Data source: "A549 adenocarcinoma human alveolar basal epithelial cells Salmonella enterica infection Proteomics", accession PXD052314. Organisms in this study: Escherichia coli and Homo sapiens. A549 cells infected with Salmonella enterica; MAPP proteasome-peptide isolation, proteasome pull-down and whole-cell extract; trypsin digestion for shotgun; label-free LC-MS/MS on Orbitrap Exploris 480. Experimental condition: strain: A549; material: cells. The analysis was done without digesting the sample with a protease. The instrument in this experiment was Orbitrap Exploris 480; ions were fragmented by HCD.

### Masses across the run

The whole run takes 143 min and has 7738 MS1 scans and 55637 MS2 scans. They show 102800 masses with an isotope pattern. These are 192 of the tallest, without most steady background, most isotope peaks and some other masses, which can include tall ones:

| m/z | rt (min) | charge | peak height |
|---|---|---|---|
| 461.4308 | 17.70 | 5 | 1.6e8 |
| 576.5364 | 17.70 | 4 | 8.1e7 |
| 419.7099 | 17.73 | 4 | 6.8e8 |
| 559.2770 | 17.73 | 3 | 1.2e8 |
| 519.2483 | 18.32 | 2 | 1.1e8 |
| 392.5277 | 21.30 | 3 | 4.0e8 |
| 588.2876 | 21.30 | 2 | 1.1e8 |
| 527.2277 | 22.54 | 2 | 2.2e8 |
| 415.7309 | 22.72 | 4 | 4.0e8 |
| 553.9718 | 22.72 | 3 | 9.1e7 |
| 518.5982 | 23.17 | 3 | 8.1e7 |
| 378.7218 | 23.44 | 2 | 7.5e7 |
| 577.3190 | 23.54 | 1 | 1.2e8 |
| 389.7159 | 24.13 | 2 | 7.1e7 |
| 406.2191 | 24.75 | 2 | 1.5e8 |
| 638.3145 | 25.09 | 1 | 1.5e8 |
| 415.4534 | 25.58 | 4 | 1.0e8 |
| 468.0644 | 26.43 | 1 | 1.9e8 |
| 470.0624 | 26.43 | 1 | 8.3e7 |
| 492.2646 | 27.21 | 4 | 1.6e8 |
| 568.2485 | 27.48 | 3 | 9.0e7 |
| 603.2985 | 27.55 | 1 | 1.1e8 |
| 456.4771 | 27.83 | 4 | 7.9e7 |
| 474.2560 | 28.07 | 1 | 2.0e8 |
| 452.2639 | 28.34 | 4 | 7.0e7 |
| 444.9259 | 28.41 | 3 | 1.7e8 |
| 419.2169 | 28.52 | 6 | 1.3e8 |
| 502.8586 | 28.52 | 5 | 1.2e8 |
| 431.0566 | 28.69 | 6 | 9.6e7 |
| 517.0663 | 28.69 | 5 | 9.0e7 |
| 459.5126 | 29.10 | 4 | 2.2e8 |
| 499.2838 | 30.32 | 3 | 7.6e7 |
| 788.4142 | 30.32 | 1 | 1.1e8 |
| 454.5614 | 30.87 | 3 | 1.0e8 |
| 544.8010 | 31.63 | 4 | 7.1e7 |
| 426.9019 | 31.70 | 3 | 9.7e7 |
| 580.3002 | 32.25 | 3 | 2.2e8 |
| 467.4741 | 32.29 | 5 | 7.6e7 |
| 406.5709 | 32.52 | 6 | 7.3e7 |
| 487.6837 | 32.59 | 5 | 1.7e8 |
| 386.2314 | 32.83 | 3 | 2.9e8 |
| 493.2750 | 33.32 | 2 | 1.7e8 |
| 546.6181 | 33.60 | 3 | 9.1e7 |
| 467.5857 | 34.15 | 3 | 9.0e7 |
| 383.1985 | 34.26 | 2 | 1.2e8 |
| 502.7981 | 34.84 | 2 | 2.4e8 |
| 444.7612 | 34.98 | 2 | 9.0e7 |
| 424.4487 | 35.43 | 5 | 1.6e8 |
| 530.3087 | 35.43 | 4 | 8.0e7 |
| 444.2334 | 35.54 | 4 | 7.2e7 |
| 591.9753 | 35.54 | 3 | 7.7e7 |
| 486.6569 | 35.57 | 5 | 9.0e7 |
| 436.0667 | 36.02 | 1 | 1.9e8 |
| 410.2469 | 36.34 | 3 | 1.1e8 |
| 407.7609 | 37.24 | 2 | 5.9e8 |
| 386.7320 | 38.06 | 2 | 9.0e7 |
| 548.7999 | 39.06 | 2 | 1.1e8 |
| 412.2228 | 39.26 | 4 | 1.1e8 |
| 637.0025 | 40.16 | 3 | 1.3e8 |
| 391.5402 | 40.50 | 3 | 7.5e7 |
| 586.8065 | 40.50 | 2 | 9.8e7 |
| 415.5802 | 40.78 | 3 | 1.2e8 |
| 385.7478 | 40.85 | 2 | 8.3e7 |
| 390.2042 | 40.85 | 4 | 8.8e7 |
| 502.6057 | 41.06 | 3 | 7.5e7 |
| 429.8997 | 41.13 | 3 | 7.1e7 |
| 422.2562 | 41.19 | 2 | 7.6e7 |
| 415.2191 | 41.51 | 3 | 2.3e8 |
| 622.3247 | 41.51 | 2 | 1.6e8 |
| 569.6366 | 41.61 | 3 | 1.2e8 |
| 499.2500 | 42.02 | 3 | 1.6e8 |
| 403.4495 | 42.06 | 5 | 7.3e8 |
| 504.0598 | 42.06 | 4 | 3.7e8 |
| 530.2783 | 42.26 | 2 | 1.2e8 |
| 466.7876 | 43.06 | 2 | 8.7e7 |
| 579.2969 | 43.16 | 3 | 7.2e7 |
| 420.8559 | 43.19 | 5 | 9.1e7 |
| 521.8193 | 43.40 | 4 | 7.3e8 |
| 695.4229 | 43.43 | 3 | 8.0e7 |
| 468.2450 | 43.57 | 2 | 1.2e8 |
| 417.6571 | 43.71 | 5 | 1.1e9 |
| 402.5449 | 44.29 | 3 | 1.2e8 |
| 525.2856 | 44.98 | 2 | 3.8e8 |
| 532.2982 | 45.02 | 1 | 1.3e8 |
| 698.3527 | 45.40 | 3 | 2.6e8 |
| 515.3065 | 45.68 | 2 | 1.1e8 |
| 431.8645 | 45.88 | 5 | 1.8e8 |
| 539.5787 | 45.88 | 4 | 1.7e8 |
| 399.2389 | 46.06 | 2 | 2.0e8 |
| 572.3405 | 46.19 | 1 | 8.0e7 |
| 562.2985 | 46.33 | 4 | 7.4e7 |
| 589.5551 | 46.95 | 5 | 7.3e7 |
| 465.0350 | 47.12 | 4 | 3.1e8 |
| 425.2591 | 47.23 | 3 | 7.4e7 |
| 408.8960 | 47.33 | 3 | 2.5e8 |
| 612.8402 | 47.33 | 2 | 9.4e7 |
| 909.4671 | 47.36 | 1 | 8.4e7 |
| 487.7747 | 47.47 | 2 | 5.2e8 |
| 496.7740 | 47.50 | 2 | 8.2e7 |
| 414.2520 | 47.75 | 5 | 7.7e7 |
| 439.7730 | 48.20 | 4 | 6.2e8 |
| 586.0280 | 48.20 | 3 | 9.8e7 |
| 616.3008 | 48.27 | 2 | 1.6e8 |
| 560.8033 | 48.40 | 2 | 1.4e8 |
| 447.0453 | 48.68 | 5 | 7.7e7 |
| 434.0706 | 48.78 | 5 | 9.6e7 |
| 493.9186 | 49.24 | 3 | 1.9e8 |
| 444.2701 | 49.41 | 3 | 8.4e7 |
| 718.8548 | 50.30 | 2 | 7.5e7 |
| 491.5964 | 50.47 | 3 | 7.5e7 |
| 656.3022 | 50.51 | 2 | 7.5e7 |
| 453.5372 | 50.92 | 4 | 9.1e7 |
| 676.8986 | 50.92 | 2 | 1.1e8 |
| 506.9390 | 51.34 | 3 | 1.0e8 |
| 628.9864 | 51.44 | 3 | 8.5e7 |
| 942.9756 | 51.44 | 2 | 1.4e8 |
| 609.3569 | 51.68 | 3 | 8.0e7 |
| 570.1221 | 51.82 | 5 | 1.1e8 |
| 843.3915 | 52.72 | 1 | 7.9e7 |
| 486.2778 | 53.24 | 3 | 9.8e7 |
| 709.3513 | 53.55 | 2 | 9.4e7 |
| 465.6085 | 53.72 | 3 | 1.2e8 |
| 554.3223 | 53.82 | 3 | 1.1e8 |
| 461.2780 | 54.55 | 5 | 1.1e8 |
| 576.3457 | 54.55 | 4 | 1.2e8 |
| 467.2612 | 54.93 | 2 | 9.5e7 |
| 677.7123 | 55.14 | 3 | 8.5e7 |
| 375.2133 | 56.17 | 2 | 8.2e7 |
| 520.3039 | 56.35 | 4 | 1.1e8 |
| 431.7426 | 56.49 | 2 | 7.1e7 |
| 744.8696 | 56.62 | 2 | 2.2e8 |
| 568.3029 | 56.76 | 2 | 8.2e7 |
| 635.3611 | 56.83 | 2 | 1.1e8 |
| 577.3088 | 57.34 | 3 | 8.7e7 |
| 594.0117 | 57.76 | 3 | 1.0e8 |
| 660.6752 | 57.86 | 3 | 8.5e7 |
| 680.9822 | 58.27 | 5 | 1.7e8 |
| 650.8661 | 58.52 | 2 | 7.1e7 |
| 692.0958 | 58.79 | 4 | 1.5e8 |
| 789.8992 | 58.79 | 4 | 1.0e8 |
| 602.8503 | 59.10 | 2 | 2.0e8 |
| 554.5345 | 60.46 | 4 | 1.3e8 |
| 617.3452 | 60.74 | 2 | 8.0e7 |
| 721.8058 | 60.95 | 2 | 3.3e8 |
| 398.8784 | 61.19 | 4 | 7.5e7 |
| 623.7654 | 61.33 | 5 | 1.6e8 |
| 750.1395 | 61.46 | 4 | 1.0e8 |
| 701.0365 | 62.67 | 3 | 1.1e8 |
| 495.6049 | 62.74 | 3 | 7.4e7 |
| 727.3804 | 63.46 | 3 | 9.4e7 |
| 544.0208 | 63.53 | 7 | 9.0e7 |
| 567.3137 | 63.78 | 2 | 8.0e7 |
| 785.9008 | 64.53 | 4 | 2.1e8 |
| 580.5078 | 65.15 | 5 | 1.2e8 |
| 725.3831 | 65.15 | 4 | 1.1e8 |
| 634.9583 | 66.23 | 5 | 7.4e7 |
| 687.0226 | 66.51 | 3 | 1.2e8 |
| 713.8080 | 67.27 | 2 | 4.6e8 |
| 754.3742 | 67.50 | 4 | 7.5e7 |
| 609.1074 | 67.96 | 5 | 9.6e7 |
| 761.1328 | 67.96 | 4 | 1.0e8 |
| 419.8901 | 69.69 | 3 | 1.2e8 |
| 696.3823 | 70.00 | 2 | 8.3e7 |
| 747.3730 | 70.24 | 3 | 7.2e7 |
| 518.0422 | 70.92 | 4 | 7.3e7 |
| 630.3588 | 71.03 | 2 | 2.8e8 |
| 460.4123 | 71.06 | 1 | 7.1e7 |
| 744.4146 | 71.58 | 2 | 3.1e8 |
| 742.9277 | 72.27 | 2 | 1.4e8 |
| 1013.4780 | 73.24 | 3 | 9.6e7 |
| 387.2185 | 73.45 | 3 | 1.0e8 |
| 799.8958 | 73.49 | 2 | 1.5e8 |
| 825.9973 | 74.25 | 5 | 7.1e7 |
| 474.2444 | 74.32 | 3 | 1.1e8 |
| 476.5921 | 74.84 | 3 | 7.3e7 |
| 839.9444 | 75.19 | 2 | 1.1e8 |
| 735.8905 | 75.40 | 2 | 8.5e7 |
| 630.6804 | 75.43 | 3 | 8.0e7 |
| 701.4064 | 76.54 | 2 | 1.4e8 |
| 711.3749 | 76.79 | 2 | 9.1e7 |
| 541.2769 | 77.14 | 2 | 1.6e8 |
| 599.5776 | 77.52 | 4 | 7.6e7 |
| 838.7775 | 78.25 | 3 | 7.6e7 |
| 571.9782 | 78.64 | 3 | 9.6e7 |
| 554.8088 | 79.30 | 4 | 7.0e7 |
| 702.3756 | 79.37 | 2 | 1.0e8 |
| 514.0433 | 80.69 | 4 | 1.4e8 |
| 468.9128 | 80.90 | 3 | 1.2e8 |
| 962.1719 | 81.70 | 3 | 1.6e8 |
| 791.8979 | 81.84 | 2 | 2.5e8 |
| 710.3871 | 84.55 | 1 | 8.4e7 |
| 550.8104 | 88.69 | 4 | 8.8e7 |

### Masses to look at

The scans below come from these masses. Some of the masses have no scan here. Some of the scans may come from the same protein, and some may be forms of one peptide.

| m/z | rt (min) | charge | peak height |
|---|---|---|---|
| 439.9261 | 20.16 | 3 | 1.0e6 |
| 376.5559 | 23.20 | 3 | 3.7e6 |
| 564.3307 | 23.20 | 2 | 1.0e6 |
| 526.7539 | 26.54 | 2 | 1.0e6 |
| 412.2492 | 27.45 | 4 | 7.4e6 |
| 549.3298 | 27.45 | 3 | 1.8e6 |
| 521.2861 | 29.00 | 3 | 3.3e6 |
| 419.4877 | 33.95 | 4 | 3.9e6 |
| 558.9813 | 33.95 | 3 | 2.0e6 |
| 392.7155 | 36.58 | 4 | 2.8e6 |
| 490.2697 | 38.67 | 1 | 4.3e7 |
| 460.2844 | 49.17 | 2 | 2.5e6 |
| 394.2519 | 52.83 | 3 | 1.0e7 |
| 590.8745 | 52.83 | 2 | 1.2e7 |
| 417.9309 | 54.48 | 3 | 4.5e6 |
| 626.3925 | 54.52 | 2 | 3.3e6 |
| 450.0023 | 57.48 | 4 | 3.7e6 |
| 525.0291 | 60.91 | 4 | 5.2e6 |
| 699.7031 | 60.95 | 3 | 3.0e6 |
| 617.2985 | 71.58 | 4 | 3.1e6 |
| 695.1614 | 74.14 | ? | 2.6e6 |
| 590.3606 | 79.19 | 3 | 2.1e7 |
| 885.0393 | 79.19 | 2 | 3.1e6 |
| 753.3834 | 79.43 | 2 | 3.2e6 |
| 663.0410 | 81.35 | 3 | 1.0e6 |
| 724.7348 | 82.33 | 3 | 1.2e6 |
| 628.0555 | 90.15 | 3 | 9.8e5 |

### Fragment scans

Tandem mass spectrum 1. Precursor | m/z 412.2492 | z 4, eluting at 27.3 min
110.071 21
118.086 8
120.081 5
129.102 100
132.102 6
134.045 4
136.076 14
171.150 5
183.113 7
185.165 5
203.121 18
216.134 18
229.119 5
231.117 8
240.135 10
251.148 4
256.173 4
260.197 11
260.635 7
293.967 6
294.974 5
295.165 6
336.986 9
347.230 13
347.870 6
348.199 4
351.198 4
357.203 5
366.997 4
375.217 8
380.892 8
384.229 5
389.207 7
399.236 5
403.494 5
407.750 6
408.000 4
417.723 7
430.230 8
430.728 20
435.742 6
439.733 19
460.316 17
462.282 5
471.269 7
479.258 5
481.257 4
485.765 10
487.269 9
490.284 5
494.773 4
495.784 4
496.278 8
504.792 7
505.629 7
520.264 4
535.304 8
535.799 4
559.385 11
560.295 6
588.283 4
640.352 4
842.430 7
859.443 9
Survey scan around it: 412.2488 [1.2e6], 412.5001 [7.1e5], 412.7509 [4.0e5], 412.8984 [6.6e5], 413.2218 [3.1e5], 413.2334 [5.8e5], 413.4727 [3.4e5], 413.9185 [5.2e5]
Annotated peaks: 110.071 imm(H); 132.102 y1; 240.135 b2-H2O; 260.197 y2; 347.230 y3; 407.750 precursor-H2O++++; 408.000 precursor-NH3++++; 430.728 b8++; 460.316 y4; 485.765 b9-H2O++; 490.284 b4-H2O; 494.773 b9++; 505.629 b14+++; 535.304 b10-H2O++; 535.799 b10-NH3++; 559.385 y5; 842.430 b8-H2O
Proposed peptides:
1. EKIHHSGAKVVLSKL | 0.99
Protein: T-complex protein 1 subunit eta (CCT7, Q99832)

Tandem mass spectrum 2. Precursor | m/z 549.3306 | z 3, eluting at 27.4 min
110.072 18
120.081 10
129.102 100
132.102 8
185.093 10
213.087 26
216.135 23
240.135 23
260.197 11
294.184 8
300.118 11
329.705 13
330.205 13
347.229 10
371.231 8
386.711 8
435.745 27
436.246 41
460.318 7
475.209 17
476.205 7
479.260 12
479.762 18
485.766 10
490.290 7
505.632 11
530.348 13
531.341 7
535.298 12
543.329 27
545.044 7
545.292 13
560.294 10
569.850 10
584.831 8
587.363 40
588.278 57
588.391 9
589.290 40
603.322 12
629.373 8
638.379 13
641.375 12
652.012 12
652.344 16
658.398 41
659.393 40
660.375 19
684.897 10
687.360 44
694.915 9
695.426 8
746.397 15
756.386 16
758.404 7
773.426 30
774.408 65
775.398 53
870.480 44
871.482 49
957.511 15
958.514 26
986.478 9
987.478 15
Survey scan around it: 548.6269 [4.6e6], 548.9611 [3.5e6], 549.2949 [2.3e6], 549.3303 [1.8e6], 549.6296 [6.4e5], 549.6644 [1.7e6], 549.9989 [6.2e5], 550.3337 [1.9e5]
The same neutral mass as scan 1, in a different charge state and at about the same time. Recurring here: that scan's y1, y2, y3 and y4.
Annotated peaks: 110.072 imm(H); 132.102 y1; 240.135 b2-H2O; 260.197 y2; 330.205 y3-NH3; 347.229 y3; 371.231 b3; 460.318 y4; 485.766 b9-H2O++; 535.298 b10-H2O++; 543.329 precursor-H2O+++; 569.850 y11++; 584.831 b11-H2O++; 629.373 y12-H2O++; 638.379 y12++; 641.375 b12-H2O++; 684.897 b13-H2O++; 694.915 y13++
Proposed peptides:
1. EKIHHSGAKVVLSKL | 0.99
Protein: T-complex protein 1 subunit eta (CCT7, Q99832)
Likely also present: RNCTIVSPDAGGAKRV [z=3] - 475.209 b4; 587.363 y6; 658.398 y7; 687.360 b6; 773.426 y8; 870.480 y9; 957.511 y10; 986.478 b9

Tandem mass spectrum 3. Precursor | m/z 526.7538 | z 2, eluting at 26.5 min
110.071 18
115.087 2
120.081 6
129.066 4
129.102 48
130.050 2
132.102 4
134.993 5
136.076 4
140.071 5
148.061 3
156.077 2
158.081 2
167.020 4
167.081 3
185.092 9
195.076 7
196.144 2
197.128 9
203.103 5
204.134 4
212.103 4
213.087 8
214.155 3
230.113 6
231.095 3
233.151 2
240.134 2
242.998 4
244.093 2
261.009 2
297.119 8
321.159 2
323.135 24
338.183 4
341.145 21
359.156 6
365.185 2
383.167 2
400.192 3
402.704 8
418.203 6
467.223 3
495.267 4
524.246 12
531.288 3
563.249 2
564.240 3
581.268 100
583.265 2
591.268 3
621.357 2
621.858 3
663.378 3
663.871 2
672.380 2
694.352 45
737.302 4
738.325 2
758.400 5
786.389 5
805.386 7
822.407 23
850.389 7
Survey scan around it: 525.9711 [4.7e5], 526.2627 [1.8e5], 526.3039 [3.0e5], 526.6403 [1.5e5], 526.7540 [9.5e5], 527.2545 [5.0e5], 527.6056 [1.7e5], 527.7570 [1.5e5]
Annotated peaks: 136.076 imm(Y); 203.103 a2; 212.103 internal TQ-H2O; 213.087 b2-H2O; 230.113 internal TQ; 231.095 b2; 244.093 internal GGE; 321.159 y2-NH3; 338.183 y2; 341.145 b3-H2O; 359.156 b3; 400.192 internal GGER; 402.704 y7-H2O++; 467.223 y3; 524.246 y4; 564.240 y5-NH3; 581.268 y5; 694.352 y6; 805.386 y7-NH3; 822.407 y7
Proposed peptides:
1. ETQIGGERY | 0.99
Protein: T-complex protein 1 subunit eta (CCT7, Q99832)

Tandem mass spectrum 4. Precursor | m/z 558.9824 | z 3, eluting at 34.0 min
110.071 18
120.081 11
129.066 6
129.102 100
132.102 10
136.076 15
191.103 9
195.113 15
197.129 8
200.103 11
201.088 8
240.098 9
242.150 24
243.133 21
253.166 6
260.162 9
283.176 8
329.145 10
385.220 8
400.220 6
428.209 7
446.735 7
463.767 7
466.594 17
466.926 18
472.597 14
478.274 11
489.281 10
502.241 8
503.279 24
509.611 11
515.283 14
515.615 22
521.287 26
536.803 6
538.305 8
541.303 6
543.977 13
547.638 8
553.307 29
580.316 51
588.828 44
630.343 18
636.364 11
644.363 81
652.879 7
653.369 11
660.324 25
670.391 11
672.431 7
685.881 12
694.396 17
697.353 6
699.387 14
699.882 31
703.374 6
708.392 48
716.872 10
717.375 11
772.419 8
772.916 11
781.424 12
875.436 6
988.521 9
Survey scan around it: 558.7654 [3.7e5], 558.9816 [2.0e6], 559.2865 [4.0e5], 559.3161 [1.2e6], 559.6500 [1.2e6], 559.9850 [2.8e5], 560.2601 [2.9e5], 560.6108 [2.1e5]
Annotated peaks: 132.102 y1; 136.076 imm(Y); 242.150 y2-H2O; 243.133 y2-NH3; 253.166 b2-NH3; 260.162 y2; 283.176 internal PGK; 385.220 b3; 446.735 b7++; 503.279 b8++; 521.287 y13+++; 553.307 precursor-NH3+++; 580.316 b10++; 644.363 b11++; 653.369 y6-NH3; 670.391 y6; 699.387 b12-H2O++; 699.882 b12-NH3++; 703.374 y12++; 708.392 b12++; 772.419 b13++; 772.916 y13-NH3++; 781.424 y13++; 875.436 b7-NH3; 988.521 b8-NH3
Proposed peptides:
1. LRDYSRTIPGKQQL | 0.99
Protein: T-complex protein 1 subunit eta (CCT7, Q99832)

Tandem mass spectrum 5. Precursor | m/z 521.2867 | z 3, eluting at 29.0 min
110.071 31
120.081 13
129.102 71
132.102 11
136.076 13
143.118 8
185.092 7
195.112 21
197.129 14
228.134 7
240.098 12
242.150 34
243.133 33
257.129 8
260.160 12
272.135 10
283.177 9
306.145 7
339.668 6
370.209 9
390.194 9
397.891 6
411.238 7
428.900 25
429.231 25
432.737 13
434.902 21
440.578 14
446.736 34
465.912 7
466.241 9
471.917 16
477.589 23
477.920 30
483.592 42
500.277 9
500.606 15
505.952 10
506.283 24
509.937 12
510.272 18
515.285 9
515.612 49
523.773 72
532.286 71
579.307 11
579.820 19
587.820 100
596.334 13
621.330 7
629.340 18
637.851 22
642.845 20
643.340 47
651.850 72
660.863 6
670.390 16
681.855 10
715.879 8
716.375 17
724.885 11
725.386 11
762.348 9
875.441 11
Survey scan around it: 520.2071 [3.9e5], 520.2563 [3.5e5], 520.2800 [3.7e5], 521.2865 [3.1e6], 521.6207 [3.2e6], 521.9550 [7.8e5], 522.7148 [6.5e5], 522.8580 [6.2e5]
Compared with scan 4, this peptide measures about 113.09 Da lighter. The peaks in common include that scan's y1, y2 and y6. Shifted by that mass, divided by the ion's charge: that scan's b3 to 272.135 (b2 here), b7++ to 390.194 (b6++ here), b8++ to 446.736 (b7++ here), b10++ to 523.773 (b9++ here), b11++ to 587.820 (b10++ here).
Annotated peaks: 132.102 y1; 136.076 imm(Y); 242.150 y2-H2O; 243.133 y2-NH3; 260.160 y2; 272.135 b2; 283.177 internal PGK; 339.668 b5++; 370.209 y3-H2O; 390.194 b6++; 411.238 internal PGKQ; 446.736 b7++; 515.285 precursor-H2O+++; 515.612 precursor-NH3+++; 523.773 b9++; 579.307 b10-NH3++; 587.820 b10++; 642.845 b11-H2O++; 643.340 b11-NH3++; 651.850 b11++; 670.390 y6; 715.879 b12++; 762.348 b6-NH3; 875.441 b7-NH3
Proposed peptides:
1. RDYSRTIPGKQQL | 0.99
Protein: T-complex protein 1 subunit eta (CCT7, Q99832)

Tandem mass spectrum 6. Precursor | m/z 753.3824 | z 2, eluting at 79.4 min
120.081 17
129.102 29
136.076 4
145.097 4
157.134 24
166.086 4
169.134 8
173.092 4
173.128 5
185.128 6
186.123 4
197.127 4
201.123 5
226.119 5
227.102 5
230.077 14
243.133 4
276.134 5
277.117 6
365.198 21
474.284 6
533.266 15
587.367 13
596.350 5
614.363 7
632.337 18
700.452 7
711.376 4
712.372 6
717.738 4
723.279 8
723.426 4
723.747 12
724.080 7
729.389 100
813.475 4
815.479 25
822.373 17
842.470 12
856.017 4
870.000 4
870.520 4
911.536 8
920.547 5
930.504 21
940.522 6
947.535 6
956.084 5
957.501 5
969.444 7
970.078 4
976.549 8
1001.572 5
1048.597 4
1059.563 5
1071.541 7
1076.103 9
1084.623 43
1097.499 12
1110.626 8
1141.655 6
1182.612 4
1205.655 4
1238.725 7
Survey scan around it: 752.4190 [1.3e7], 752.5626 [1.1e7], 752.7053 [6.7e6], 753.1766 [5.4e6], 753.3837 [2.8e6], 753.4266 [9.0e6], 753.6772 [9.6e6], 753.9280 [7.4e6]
Annotated peaks: 120.081 imm(F); 230.077 b2; 1001.572 y9; 1205.655 y11
Proposed peptides:
1. DNAGFDATNILNKL | 0.60
Protein: T-complex protein 1 subunit eta (CCT7, Q99832), if the peptide is right

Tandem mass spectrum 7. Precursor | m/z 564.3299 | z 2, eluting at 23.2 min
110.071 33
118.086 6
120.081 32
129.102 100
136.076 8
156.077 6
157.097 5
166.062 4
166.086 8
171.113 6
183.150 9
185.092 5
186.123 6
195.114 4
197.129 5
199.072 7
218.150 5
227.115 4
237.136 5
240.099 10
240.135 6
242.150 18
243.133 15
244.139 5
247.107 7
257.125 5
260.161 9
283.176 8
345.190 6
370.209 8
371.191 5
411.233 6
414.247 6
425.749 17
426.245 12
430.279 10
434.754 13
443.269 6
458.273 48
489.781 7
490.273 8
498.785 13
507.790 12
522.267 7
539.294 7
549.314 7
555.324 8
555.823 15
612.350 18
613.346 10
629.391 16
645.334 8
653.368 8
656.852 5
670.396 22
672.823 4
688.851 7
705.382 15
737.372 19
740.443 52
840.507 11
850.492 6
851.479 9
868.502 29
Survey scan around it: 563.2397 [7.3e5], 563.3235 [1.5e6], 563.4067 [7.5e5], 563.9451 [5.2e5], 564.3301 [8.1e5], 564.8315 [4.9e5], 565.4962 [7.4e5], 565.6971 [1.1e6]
Against scan 5, this peptide measures about 434.19 Da lighter. Recurring here: scan 5's y2 and y6. Moved by the same mass, divided by the ion's charge: scan 5's b11++ to 434.754 (b8++ here), b12++ to 498.785 (b9++ here).
Annotated peaks: 186.123 internal GK; 227.115 b2-NH3; 242.150 y2-H2O; 243.133 y2-NH3; 244.139 b2; 257.125 internal QQ; 260.161 y2; 283.176 internal PGK; 345.190 b3; 370.209 y3-H2O; 371.191 y3-NH3; 411.233 internal PGKQ; 425.749 b8-H2O++; 426.245 b8-NH3++; 430.279 a4; 434.754 b8++; 458.273 b4; 489.781 b9-H2O++; 490.273 b9-NH3++; 498.785 b9++; 539.294 internal PGKQQ; 555.324 b5; 555.823 precursor-NH3++; 612.350 b6; 653.368 y6-NH3; 670.396 y6; 740.443 b7; 840.507 a8; 850.492 b8-H2O; 851.479 b8-NH3; 868.502 b8
Proposed peptides:
1. SRTIPGKQQL | 0.99
Protein: T-complex protein 1 subunit eta (CCT7, Q99832)

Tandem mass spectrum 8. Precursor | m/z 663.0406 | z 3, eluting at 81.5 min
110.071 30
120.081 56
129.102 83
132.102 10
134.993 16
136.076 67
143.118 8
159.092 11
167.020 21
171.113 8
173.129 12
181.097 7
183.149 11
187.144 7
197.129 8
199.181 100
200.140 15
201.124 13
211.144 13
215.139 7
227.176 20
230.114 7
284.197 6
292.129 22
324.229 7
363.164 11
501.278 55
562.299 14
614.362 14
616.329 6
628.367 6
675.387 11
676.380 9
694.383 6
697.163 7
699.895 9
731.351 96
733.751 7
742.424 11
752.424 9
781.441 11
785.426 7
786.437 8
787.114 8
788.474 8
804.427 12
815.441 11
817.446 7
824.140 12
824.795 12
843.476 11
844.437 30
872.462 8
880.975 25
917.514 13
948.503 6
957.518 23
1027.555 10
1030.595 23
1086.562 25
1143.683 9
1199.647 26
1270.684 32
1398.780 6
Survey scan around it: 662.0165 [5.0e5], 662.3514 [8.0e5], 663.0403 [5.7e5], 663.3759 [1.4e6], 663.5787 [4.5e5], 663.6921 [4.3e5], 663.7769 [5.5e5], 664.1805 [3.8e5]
Annotated peaks: 136.076 imm(Y); 143.118 internal IG-CO; 171.113 internal IG; 183.149 internal IP-CO; 199.181 a2; 200.140 internal AK; 211.144 internal IP; 227.176 b2; 284.197 b3; 292.129 internal GAY; 324.229 internal IIP; 363.164 internal GAYA; 699.895 y12++; 731.351 y6; 788.474 b8; 844.437 y7; 872.462 y16-NH3++; 880.975 y16++; 957.518 y8; 1030.595 b10; 1086.562 y9; 1143.683 b11; 1199.647 y10; 1270.684 y11; 1398.780 y12
Proposed peptides:
1. LIGAYAKALEIIPRQLCD | 0.99
Protein: T-complex protein 1 subunit eta (CCT7, Q99832)

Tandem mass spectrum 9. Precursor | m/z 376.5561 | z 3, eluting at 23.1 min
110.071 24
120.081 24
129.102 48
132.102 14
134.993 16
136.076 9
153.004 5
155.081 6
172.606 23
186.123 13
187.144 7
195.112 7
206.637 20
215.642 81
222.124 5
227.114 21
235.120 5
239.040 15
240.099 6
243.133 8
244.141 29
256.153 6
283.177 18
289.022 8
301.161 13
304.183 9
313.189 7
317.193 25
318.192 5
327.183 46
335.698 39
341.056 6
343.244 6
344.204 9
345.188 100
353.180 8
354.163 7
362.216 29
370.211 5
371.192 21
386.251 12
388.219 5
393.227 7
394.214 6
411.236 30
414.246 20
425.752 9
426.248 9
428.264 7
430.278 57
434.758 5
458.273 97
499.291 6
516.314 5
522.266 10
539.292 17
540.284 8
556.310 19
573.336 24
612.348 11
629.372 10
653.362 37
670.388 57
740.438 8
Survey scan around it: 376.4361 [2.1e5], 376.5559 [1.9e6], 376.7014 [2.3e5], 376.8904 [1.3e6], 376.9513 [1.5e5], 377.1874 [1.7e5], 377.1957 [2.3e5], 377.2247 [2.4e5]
The same neutral mass as scan 7, at another charge and at about the same time. Recurring here: scan 7's b2, b3, b4, b6, b7, b8++ and y6.
Annotated peaks: 132.102 y1; 155.081 internal PG; 186.123 internal GK; 227.114 b2-NH3; 243.133 y2-NH3; 244.141 b2; 283.177 internal PGK; 317.193 a3; 335.698 y6++; 345.188 b3; 362.216 b7-NH3++; 370.211 y3-H2O; 371.192 y3-NH3; 388.219 y3; 411.236 internal PGKQ; 425.752 b8-H2O++; 430.278 a4; 434.758 b8++; 458.273 b4; 499.291 y4-NH3; 516.314 y4; 539.292 internal PGKQQ; 556.310 y5-NH3; 573.336 y5; 612.348 b6; 653.362 y6-NH3; 670.388 y6; 740.438 b7
Proposed peptides:
1. SRTIPGKQQL | 0.99
Protein: T-complex protein 1 subunit eta (CCT7, Q99832)

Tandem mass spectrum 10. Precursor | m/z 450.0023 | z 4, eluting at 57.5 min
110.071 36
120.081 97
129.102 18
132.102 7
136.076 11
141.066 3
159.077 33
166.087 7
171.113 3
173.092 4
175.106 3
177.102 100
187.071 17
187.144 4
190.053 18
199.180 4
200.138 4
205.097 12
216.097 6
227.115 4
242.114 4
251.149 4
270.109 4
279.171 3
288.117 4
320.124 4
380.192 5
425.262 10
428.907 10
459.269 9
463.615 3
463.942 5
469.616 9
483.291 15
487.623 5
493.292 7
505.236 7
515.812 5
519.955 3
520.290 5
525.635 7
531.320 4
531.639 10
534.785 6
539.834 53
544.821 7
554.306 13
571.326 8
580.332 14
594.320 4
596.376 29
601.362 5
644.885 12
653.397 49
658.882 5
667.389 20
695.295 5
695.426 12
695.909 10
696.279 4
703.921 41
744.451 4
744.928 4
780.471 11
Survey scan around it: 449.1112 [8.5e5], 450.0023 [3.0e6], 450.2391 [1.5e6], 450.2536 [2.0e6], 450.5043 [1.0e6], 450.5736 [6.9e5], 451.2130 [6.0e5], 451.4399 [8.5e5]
Annotated peaks: 110.071 imm(H); 120.081 imm(F); 159.077 internal DA-CO; 173.092 internal AT; 177.102 a2; 187.071 internal DA; 205.097 b2; 216.097 internal TN; 227.115 y2; 270.109 internal DAT-H2O; 288.117 internal DAT; 320.124 b3; 469.616 y12+++; 483.291 y8++; 493.292 y13+++; 531.320 y9-NH3++; 531.639 y14+++; 539.834 y9++; 594.320 b11++; 596.376 y10++; 644.885 y11-NH3++; 653.397 y11++; 703.921 y12++
Proposed peptides:
1. GFDATNILNKLRARHA | 0.99
Protein: T-complex protein 1 subunit eta (CCT7, Q99832)

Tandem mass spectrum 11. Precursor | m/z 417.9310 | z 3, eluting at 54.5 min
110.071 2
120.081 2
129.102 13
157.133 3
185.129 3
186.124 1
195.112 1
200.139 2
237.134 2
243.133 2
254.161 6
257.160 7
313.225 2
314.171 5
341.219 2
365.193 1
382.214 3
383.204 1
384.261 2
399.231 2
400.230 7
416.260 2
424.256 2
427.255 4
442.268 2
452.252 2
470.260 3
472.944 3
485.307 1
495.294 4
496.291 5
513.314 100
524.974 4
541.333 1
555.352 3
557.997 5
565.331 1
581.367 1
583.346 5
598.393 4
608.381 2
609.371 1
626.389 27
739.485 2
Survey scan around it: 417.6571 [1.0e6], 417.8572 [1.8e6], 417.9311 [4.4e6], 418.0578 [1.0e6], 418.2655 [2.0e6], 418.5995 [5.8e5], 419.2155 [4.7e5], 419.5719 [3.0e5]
Annotated peaks: 157.133 internal AL-CO; 185.129 internal AL; 200.139 b2; 243.133 y2-NH3; 254.161 internal PR; 257.160 y4++; 313.225 internal KAL; 314.171 internal ALE; 384.261 b4; 399.231 y3-NH3; 416.260 y3; 427.255 internal ALEI; 442.268 internal KALE; 495.294 b5-H2O; 496.291 y4-NH3; 513.314 y4; 598.393 a6; 608.381 b6-H2O; 626.389 b6
Proposed peptides:
1. AKALEIIPRQL | 0.98
Protein: T-complex protein 1 subunit eta (CCT7, Q99832)

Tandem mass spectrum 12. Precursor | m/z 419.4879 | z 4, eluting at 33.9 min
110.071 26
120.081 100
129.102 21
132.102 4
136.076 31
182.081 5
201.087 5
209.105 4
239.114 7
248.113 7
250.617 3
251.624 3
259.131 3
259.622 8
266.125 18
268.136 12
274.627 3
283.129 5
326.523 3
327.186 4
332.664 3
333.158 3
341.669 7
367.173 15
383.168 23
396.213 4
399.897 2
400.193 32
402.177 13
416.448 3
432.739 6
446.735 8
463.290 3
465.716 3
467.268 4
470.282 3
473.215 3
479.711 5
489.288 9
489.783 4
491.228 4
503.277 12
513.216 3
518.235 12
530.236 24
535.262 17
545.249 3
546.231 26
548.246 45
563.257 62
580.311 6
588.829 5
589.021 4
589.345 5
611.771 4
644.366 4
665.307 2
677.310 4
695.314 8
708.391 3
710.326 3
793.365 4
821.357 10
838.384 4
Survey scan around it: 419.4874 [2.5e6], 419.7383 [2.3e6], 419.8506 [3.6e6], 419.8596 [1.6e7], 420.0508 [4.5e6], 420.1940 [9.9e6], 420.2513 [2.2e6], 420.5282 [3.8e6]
Same neutral mass as scan 4, at another charge and at about the same time. Shared peaks include that scan's b7++, b8++, b10++, b11++, b12++ and y1.
Annotated peaks: 132.102 y1; 136.076 imm(Y); 327.186 y6-NH3++; 396.213 b6++; 446.735 b7++; 503.277 b8++; 580.311 b10++; 644.366 b11++; 708.391 b12++
Proposed peptides:
1. LRDYSRTIPGKQQL | 0.90
Protein: T-complex protein 1 subunit eta (CCT7, Q99832)
Likely also present: QRDYFGAHTY [z=3] - 182.081 y1; 283.129 y2; 400.193 b3; 491.228 y4; 548.246 y5; 563.257 b4; 695.314 y6; 710.326 b5; 838.384 b7

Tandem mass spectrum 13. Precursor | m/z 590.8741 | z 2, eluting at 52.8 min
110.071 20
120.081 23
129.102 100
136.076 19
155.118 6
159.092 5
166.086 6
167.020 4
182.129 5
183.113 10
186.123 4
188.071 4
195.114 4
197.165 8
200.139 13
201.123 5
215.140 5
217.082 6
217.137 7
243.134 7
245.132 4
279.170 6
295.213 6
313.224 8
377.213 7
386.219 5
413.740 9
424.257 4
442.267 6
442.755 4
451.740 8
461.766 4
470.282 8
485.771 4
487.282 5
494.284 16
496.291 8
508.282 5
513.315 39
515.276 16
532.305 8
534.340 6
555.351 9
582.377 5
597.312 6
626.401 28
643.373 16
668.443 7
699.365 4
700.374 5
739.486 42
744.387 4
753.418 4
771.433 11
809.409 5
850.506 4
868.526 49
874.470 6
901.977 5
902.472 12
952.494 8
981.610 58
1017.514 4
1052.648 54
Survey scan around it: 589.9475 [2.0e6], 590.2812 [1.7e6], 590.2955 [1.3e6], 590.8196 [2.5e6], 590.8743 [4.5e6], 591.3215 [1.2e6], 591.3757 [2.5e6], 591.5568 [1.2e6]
Relative to scan 11, this peptide measures about 71.04 Da lighter. Shared peaks include scan 11's y4. Moved by the same mass: scan 11's b4 to 313.224 (b3 here), b6 to 555.351 (b5 here).
Annotated peaks: 182.129 b2-H2O; 183.113 b2-NH3; 200.139 b2; 243.134 y2-NH3; 295.213 b3-H2O; 313.224 b3; 424.257 b4-H2O; 442.267 b4; 496.291 y4-NH3; 513.315 y4; 555.351 b5; 626.401 y5; 739.486 y6; 868.526 y7; 981.610 y8; 1052.648 y9
Proposed peptides:
1. KALEIIPRQL | 0.99
Protein: T-complex protein 1 subunit eta (CCT7, Q99832)
Likely also present: NRMLKQMLF [z=2] - 166.086 y1; 279.170 y2; 515.276 b4; 643.373 b5; 771.433 b6; 902.472 b7

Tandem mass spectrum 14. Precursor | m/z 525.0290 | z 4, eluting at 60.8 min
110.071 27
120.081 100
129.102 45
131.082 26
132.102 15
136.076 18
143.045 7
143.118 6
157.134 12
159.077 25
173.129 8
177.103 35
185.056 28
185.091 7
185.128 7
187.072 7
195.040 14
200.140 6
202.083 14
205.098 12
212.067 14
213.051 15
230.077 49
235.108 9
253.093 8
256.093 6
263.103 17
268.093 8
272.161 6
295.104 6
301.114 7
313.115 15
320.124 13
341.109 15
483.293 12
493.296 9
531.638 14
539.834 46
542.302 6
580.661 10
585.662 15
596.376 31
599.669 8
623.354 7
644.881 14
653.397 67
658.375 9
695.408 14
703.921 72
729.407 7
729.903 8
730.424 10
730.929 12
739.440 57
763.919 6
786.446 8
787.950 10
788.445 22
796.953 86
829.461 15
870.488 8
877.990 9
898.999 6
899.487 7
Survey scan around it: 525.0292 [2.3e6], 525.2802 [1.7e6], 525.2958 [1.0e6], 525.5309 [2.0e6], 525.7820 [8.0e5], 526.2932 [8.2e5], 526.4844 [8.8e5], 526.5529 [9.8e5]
Against scan 10, this peptide measures about 300.11 Da heavier. The peaks in common include that scan's y8++, y9++, y10++, y11++, y12++, y13+++ and y14+++.
Annotated peaks: 110.071 imm(H); 120.081 imm(F); 159.077 internal DA-CO; 177.103 internal GF-CO; 187.072 internal DA; 202.083 a2; 205.098 internal GF; 212.067 b2-H2O; 213.051 b2-NH3; 230.077 b2; 235.108 internal FD-CO; 263.103 internal FD; 301.114 b3; 320.124 internal GFD; 341.109 b4-NH3; 483.293 y8++; 493.296 y13+++; 531.638 y14+++; 539.834 y9++; 580.661 y15+++; 596.376 y10++; 599.669 y16+++; 623.354 y17+++; 644.881 y11-NH3++; 653.397 y11++; 695.408 y12-NH3++; 703.921 y12++; 730.929 y13-NH3++; 739.440 y13++; 787.950 y14-H2O++; 788.445 y14-NH3++; 796.953 y14++; 870.488 y15++; 898.999 y16++
Proposed peptides:
1. DNAGFDATNILNKLRARHA | 0.99
Protein: T-complex protein 1 subunit eta (CCT7, Q99832)

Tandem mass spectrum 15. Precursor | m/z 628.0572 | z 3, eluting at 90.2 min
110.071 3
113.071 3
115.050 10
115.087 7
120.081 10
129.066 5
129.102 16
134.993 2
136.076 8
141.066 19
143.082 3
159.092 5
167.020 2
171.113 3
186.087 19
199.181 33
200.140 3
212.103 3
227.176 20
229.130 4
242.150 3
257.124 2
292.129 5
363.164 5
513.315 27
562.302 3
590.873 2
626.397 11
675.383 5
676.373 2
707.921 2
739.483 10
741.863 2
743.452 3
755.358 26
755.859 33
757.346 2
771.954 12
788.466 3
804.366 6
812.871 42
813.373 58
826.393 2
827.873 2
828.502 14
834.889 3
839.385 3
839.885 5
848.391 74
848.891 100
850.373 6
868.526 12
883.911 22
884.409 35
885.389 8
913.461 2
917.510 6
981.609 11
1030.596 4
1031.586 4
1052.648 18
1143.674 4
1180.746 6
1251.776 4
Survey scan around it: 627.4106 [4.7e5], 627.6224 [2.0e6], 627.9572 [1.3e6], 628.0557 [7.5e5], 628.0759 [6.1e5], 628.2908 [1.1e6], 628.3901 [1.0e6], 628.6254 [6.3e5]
Relative to scan 13, this peptide measures about 701.42 Da heavier. The peaks in common include scan 13's y4, y5, y6, y7, y8 and y9. Moved by the same mass: that scan's b4 to 1143.674 (b11 here).
Annotated peaks: 136.076 imm(Y); 199.181 a2; 227.176 b2; 242.150 y2-H2O; 292.129 internal GAY; 363.164 internal GAYA; 513.315 y4; 590.873 y10++; 626.397 y5; 707.921 y12++; 739.483 y6; 743.452 y13++; 771.954 y14++; 828.502 y15++; 868.526 y7; 981.609 y8; 1052.648 y9; 1143.674 b11; 1180.746 y10; 1251.776 y11
Proposed peptides:
1. LLIGAYAKALEIIPRQL | 0.99
Protein: T-complex protein 1 subunit eta (CCT7, Q99832)

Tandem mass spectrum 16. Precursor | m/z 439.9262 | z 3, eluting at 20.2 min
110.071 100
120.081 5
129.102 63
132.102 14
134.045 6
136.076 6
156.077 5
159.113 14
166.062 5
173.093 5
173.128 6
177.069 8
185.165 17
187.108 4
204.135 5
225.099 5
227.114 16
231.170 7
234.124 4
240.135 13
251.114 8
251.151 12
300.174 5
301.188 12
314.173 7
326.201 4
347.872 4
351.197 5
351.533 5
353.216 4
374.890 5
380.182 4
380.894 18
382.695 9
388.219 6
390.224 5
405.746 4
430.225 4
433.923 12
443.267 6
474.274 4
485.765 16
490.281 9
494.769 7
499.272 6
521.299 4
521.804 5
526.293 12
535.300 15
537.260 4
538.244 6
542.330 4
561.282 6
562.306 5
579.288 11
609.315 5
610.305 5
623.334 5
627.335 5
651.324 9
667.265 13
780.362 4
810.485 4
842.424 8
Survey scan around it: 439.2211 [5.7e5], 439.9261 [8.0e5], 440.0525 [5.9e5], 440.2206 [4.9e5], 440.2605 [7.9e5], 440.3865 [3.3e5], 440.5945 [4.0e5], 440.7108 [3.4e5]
Compared with scan 1, the neutral mass is about 328.21 Da lighter. The peaks in common include that scan's b9++ and y1. Shifted by that mass: that scan's y5 to 231.170 (y2 here).
Annotated peaks: 110.071 imm(H); 132.102 y1; 231.170 y2; 240.135 b2-H2O; 314.173 b5-H2O++; 353.216 b3-H2O; 405.746 y8++; 433.923 precursor-H2O+++; 474.274 y9++; 485.765 b9-H2O++; 490.281 b4-H2O; 494.769 b9++; 535.300 b10-H2O++; 627.335 b5-H2O; 810.485 y8; 842.424 b8-H2O
Proposed peptides:
1. EKIHHSGAKVVL | 0.90
Protein: T-complex protein 1 subunit eta (CCT7, Q99832)

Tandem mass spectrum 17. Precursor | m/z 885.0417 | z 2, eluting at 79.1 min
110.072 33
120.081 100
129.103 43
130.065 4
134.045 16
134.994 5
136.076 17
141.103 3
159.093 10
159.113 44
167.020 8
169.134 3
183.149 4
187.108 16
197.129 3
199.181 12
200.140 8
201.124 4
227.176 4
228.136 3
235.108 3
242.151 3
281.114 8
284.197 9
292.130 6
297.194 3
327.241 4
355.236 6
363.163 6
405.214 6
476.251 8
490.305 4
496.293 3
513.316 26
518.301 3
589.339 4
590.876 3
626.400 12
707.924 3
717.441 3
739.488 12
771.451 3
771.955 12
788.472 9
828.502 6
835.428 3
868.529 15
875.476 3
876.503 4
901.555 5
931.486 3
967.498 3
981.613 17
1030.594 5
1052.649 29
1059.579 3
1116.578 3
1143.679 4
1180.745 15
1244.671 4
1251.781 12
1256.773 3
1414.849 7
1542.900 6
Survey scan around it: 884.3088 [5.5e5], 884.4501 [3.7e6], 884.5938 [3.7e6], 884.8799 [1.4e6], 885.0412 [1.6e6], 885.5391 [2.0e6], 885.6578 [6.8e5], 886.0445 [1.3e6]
Against scan 15, this peptide measures about 113.08 Da lighter. Recurring here: that scan's y8, y9, y10, y10++, y11, y12++, y14++ and y15++. Moved by the same mass: that scan's b11 to 1030.594 (b10 here).
Annotated peaks: 136.076 imm(Y); 199.181 a2; 200.140 internal AK; 227.176 b2; 235.108 internal AY; 242.151 y2-H2O; 284.197 b3; 292.130 internal GAY; 327.241 a4; 355.236 b4; 405.214 internal IGAY; 490.305 a5; 496.293 y4-NH3; 513.316 y4; 518.301 b5; 589.339 b6; 590.876 y10++; 626.400 y5; 707.924 y12++; 717.441 b7; 739.488 y6; 771.451 b8-NH3; 771.955 y14++; 788.472 b8; 828.502 y15++; 868.529 y7; 901.555 b9; 981.613 y8; 1030.594 b10; 1052.649 y9; 1143.679 b11; 1180.745 y10; 1251.781 y11; 1256.773 b12; 1414.849 y12; 1542.900 y14
Proposed peptides:
1. LIGAYAKALEIIPRQL | 0.99
Protein: T-complex protein 1 subunit eta (CCT7, Q99832)

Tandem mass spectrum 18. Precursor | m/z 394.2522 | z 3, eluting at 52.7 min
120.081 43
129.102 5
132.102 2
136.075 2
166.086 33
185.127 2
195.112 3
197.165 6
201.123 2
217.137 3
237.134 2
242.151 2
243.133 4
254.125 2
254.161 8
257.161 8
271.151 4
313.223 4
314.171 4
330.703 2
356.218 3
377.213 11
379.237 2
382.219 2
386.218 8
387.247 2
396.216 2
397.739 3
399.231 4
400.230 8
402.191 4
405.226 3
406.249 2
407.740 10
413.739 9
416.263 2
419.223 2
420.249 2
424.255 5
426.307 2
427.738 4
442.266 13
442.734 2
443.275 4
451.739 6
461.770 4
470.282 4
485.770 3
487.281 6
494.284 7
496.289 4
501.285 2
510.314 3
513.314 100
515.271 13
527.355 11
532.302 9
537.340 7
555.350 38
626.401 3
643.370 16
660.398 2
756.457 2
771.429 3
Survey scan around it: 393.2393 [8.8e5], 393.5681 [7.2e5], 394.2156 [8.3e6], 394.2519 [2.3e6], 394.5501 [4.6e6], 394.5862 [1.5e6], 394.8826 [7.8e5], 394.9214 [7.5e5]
The same neutral mass as scan 13, at another charge and at about the same time. The peaks in common include scan 13's b3, b4, b5, y4 and y5.
Annotated peaks: 132.102 y1; 242.151 y2-H2O; 243.133 y2-NH3; 257.161 y4++; 313.223 b3; 314.171 internal ALE; 356.218 internal LEI; 382.219 internal PRQ; 399.231 y3-NH3; 416.263 y3; 424.255 b4-H2O; 442.266 b4; 496.289 y4-NH3; 513.314 y4; 527.355 a5; 537.340 b5-H2O; 555.350 b5; 626.401 y5
Proposed peptides:
1. KALEIIPRQL | 0.99
Protein: T-complex protein 1 subunit eta (CCT7, Q99832)

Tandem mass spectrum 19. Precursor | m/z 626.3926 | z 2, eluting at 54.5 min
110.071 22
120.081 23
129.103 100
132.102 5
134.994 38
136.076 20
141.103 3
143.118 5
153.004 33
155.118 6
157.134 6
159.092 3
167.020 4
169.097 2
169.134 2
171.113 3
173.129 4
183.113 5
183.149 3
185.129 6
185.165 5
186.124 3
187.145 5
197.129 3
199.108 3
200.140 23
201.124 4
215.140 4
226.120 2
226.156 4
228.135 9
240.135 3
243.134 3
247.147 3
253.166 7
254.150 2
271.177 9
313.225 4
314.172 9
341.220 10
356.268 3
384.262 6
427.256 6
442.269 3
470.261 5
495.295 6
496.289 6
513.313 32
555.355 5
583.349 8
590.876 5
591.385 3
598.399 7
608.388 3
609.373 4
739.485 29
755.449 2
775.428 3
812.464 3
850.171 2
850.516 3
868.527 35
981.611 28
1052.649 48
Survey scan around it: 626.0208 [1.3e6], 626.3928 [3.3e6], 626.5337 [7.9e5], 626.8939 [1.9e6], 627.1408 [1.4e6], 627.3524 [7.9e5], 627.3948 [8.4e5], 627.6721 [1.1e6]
Against scan 13, this peptide measures about 71.04 Da heavier. Recurring here: that scan's y7, y8 and y9. Shifted by that mass: that scan's b2 to 271.177 (b3 here), b3 to 384.262 (b4 here).
Annotated peaks: 132.102 y1; 183.113 b2-NH3; 200.140 b2; 243.134 y2-NH3; 253.166 b3-H2O; 254.150 b3-NH3; 271.177 b3; 313.225 internal KAL; 314.172 internal ALE; 356.268 a4; 384.262 b4; 427.256 internal ALEI; 442.269 internal KALE; 495.295 b5-H2O; 496.289 y4-NH3; 590.876 y10++; 850.516 y7-H2O; 868.527 y7; 981.611 y8; 1052.649 y9
Proposed peptides:
1. AKALEIIPRQL | 0.99
Protein: T-complex protein 1 subunit eta (CCT7, Q99832)

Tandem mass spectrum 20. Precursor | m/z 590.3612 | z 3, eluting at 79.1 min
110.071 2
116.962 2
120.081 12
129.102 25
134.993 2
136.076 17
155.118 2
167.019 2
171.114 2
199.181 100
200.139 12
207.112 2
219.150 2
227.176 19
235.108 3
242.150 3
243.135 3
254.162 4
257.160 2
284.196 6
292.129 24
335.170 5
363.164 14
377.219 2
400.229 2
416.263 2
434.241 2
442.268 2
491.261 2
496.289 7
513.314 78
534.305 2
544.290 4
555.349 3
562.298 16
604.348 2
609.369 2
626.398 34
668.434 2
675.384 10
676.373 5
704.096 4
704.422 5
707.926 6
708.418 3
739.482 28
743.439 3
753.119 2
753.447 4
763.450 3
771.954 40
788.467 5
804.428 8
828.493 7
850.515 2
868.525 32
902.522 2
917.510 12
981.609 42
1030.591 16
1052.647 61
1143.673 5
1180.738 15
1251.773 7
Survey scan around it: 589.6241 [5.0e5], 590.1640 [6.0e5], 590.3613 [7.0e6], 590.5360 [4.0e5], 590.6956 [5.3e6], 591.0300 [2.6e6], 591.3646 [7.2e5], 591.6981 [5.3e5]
Same neutral mass as scan 17, at another charge and at about the same time. Shared peaks include that scan's y7, y8, y9, y10, y11, y12++, y14++ and y15++.
Annotated peaks: 136.076 imm(Y); 171.114 internal IG; 199.181 a2; 200.139 internal AK; 207.112 internal AY-CO; 227.176 b2; 235.108 internal AY; 242.150 y2-H2O; 243.135 y2-NH3; 254.162 internal PR; 257.160 y4++; 284.196 b3; 292.129 internal GAY; 363.164 internal GAYA; 416.263 y3; 434.241 internal AYAK; 442.268 b9-H2O++; 496.289 y4-NH3; 513.314 y4; 609.369 y5-NH3; 626.398 y5; 707.926 y12++; 739.482 y6; 743.439 y13++; 771.954 y14++; 788.467 b8; 828.493 y15++; 850.515 y7-H2O; 868.525 y7; 981.609 y8; 1030.591 b10; 1052.647 y9; 1143.673 b11; 1180.738 y10; 1251.773 y11
Proposed peptides:
1. LIGAYAKALEIIPRQL | 0.99
Protein: T-complex protein 1 subunit eta (CCT7, Q99832)

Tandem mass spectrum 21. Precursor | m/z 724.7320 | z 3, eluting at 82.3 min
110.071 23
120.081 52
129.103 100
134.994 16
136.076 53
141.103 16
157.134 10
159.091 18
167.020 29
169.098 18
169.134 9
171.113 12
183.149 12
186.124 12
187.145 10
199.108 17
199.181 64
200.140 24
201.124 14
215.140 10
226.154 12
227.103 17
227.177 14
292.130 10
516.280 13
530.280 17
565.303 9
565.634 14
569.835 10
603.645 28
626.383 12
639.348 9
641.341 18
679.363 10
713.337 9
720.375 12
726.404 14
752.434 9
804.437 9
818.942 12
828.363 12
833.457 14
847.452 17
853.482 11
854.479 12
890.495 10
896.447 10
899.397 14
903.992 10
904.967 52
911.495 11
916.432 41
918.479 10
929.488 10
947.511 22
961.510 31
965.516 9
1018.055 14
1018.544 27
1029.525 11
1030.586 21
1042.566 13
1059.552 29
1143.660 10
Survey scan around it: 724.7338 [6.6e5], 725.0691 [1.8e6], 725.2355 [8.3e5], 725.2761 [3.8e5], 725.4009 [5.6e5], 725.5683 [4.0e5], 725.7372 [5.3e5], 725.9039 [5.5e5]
Annotated peaks: 136.076 imm(Y); 199.181 a2; 227.177 b2; 292.130 internal GAY; 713.337 internal PRQLCD; 818.942 y15-H2O++; 899.397 y8-NH3; 916.432 y8; 1029.525 y9; 1030.586 b10; 1143.660 b11
Proposed peptides:
1. LIGAYAKALEIIPRQLCDNA | 0.45
Protein: T-complex protein 1 subunit eta (CCT7, Q99832), if the peptide is right

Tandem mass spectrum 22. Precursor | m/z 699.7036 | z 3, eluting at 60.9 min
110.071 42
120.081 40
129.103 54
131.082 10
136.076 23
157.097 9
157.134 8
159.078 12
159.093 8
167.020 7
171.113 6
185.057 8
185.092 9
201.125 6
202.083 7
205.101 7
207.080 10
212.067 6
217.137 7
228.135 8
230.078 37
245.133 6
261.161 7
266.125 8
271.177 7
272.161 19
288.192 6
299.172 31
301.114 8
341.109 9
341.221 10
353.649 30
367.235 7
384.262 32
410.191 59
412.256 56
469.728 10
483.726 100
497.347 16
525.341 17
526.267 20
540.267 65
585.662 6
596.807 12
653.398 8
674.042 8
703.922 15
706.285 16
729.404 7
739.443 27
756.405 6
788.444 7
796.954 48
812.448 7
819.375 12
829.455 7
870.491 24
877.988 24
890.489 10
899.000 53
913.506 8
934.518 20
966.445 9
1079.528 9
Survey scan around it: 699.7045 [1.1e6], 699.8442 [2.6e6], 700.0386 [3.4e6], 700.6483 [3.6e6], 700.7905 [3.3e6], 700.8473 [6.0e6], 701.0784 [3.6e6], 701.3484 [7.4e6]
The same neutral mass as scan 14, in a different charge state and at about the same time. Recurring here: scan 14's b2, b3, y11++, y12++, y13++, y14++, y15++ and y16++.
Annotated peaks: 110.071 imm(H); 120.081 imm(F); 202.083 a2; 212.067 b2-H2O; 230.078 b2; 301.114 b3; 341.109 b4-NH3; 341.221 internal NIL; 653.398 y11++; 703.922 y12++; 739.443 y13++; 788.444 y14-NH3++; 796.954 y14++; 870.491 y15++; 890.489 y16-NH3++; 899.000 y16++; 934.518 y17++
Proposed peptides:
1. DNAGFDATNILNKLRARHA | 0.90
Protein: T-complex protein 1 subunit eta (CCT7, Q99832)

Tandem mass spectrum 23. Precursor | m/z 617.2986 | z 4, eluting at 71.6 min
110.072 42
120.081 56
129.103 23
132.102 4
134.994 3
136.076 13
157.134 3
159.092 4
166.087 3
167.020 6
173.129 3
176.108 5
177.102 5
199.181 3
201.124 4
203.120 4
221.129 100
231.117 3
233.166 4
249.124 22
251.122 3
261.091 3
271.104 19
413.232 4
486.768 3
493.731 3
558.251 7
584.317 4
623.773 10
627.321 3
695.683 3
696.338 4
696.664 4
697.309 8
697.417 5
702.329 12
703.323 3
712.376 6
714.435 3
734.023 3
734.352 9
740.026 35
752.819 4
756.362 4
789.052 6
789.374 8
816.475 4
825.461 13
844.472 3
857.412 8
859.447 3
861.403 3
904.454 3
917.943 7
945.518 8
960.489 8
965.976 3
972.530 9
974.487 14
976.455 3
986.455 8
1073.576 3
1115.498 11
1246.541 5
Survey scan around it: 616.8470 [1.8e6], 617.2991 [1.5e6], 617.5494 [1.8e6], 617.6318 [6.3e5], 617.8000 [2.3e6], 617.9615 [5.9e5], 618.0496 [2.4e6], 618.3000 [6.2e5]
Annotated peaks: 110.072 imm(H); 120.081 imm(F); 173.129 internal SL-CO; 201.124 internal SL; 221.129 a2; 249.124 b2; 261.091 internal ME; 271.104 y2; 493.731 y8++; 558.251 y9++; 623.773 y10++; 627.321 y5; 697.309 y11++; 702.329 y18+++; 740.026 y19+++; 752.819 y12-NH3++; 756.362 y6; 789.052 y20+++; 816.475 b8; 857.412 y7; 945.518 b9; 986.455 y8; 1073.576 b10; 1115.498 y9; 1246.541 y10
Proposed peptides:
1. TFILRGGAEQFMEETERSLHD | 0.99
Protein: T-complex protein 1 subunit eta (CCT7, Q99832)

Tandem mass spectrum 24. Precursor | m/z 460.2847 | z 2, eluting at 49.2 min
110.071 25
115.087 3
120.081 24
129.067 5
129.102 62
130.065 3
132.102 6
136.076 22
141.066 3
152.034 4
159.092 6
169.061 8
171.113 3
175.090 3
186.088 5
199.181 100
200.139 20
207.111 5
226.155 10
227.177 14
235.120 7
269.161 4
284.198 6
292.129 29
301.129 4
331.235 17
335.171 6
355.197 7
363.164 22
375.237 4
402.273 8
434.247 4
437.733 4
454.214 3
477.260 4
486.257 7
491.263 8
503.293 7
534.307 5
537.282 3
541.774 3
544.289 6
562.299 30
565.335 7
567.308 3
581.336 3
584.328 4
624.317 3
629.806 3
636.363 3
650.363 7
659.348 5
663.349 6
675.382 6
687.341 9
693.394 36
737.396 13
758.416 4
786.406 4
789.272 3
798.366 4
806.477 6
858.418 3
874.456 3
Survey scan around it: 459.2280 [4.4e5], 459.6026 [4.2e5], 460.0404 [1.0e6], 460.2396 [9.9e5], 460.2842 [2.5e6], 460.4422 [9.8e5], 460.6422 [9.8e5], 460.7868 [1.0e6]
Relative to scan 20, this peptide measures about 849.51 Da lighter. Shared peaks include scan 20's b2 and b3. Moved by the same mass: that scan's y8 to 132.102 (y1 here), y10 to 331.235 (y3 here), y11 to 402.273 (y4 here).
Annotated peaks: 132.102 y1; 136.076 imm(Y); 199.181 a2; 227.177 b2; 284.198 b3; 292.129 internal GAY; 331.235 y3; 363.164 internal GAYA; 402.273 y4; 565.335 y5; 693.394 y7; 806.477 y8
Proposed peptides:
1. LIGAYAKAL | 0.99
Protein: T-complex protein 1 subunit eta (CCT7, Q99832)

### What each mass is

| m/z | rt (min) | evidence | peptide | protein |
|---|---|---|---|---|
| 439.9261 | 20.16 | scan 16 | EKIHHSGAKVVL | CCT7 |
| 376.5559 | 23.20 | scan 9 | SRTIPGKQQL | CCT7 |
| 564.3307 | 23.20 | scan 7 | SRTIPGKQQL | CCT7 |
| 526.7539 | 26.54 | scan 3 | ETQIGGERY | CCT7 |
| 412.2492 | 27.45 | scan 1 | EKIHHSGAKVVLSKL | CCT7 |
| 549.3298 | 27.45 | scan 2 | EKIHHSGAKVVLSKL | CCT7 |
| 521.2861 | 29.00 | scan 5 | RDYSRTIPGKQQL | CCT7 |
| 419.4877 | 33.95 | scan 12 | LRDYSRTIPGKQQL | CCT7 |
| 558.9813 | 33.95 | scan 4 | LRDYSRTIPGKQQL | CCT7 |
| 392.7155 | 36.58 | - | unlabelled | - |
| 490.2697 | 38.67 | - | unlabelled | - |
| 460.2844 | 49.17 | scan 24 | LIGAYAKAL | CCT7 |
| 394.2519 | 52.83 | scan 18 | KALEIIPRQL | CCT7 |
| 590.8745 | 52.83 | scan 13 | KALEIIPRQL | CCT7 |
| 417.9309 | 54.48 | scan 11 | AKALEIIPRQL | CCT7 |
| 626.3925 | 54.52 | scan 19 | AKALEIIPRQL | CCT7 |
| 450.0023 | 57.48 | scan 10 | GFDATNILNKLRARHA | CCT7 |
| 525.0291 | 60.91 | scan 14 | DNAGFDATNILNKLRARHA | CCT7 |
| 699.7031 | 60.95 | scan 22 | DNAGFDATNILNKLRARHA | CCT7 |
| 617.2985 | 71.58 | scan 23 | TFILRGGAEQFMEETERSLHD | CCT7 |
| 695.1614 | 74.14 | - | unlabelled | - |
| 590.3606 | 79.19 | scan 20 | LIGAYAKALEIIPRQL | CCT7 |
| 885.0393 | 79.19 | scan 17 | LIGAYAKALEIIPRQL | CCT7 |
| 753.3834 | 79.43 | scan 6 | DNAGFDATNILNKL (uncertain) | CCT7, if the peptide is right |
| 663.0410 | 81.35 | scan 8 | LIGAYAKALEIIPRQLCD | CCT7 |
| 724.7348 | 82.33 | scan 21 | LIGAYAKALEIIPRQLCDNA (only a guess) | CCT7, if the peptide is right |
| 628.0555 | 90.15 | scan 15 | LLIGAYAKALEIIPRQL | CCT7 |

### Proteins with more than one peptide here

- Scans 1, 2, 3, 4, 5, 7, 8, 9, 10, 11, 12, 13, 14, 15, 16, 17, 18, 19, 20, 22, 23 and 24: 15 peptides of T-complex protein 1 subunit eta (CCT7, Q99832). These scans cover residues 279-293, 350-358, 371-391 and 420-469 of its 543 residues. Scans 6 and 21 may belong here too.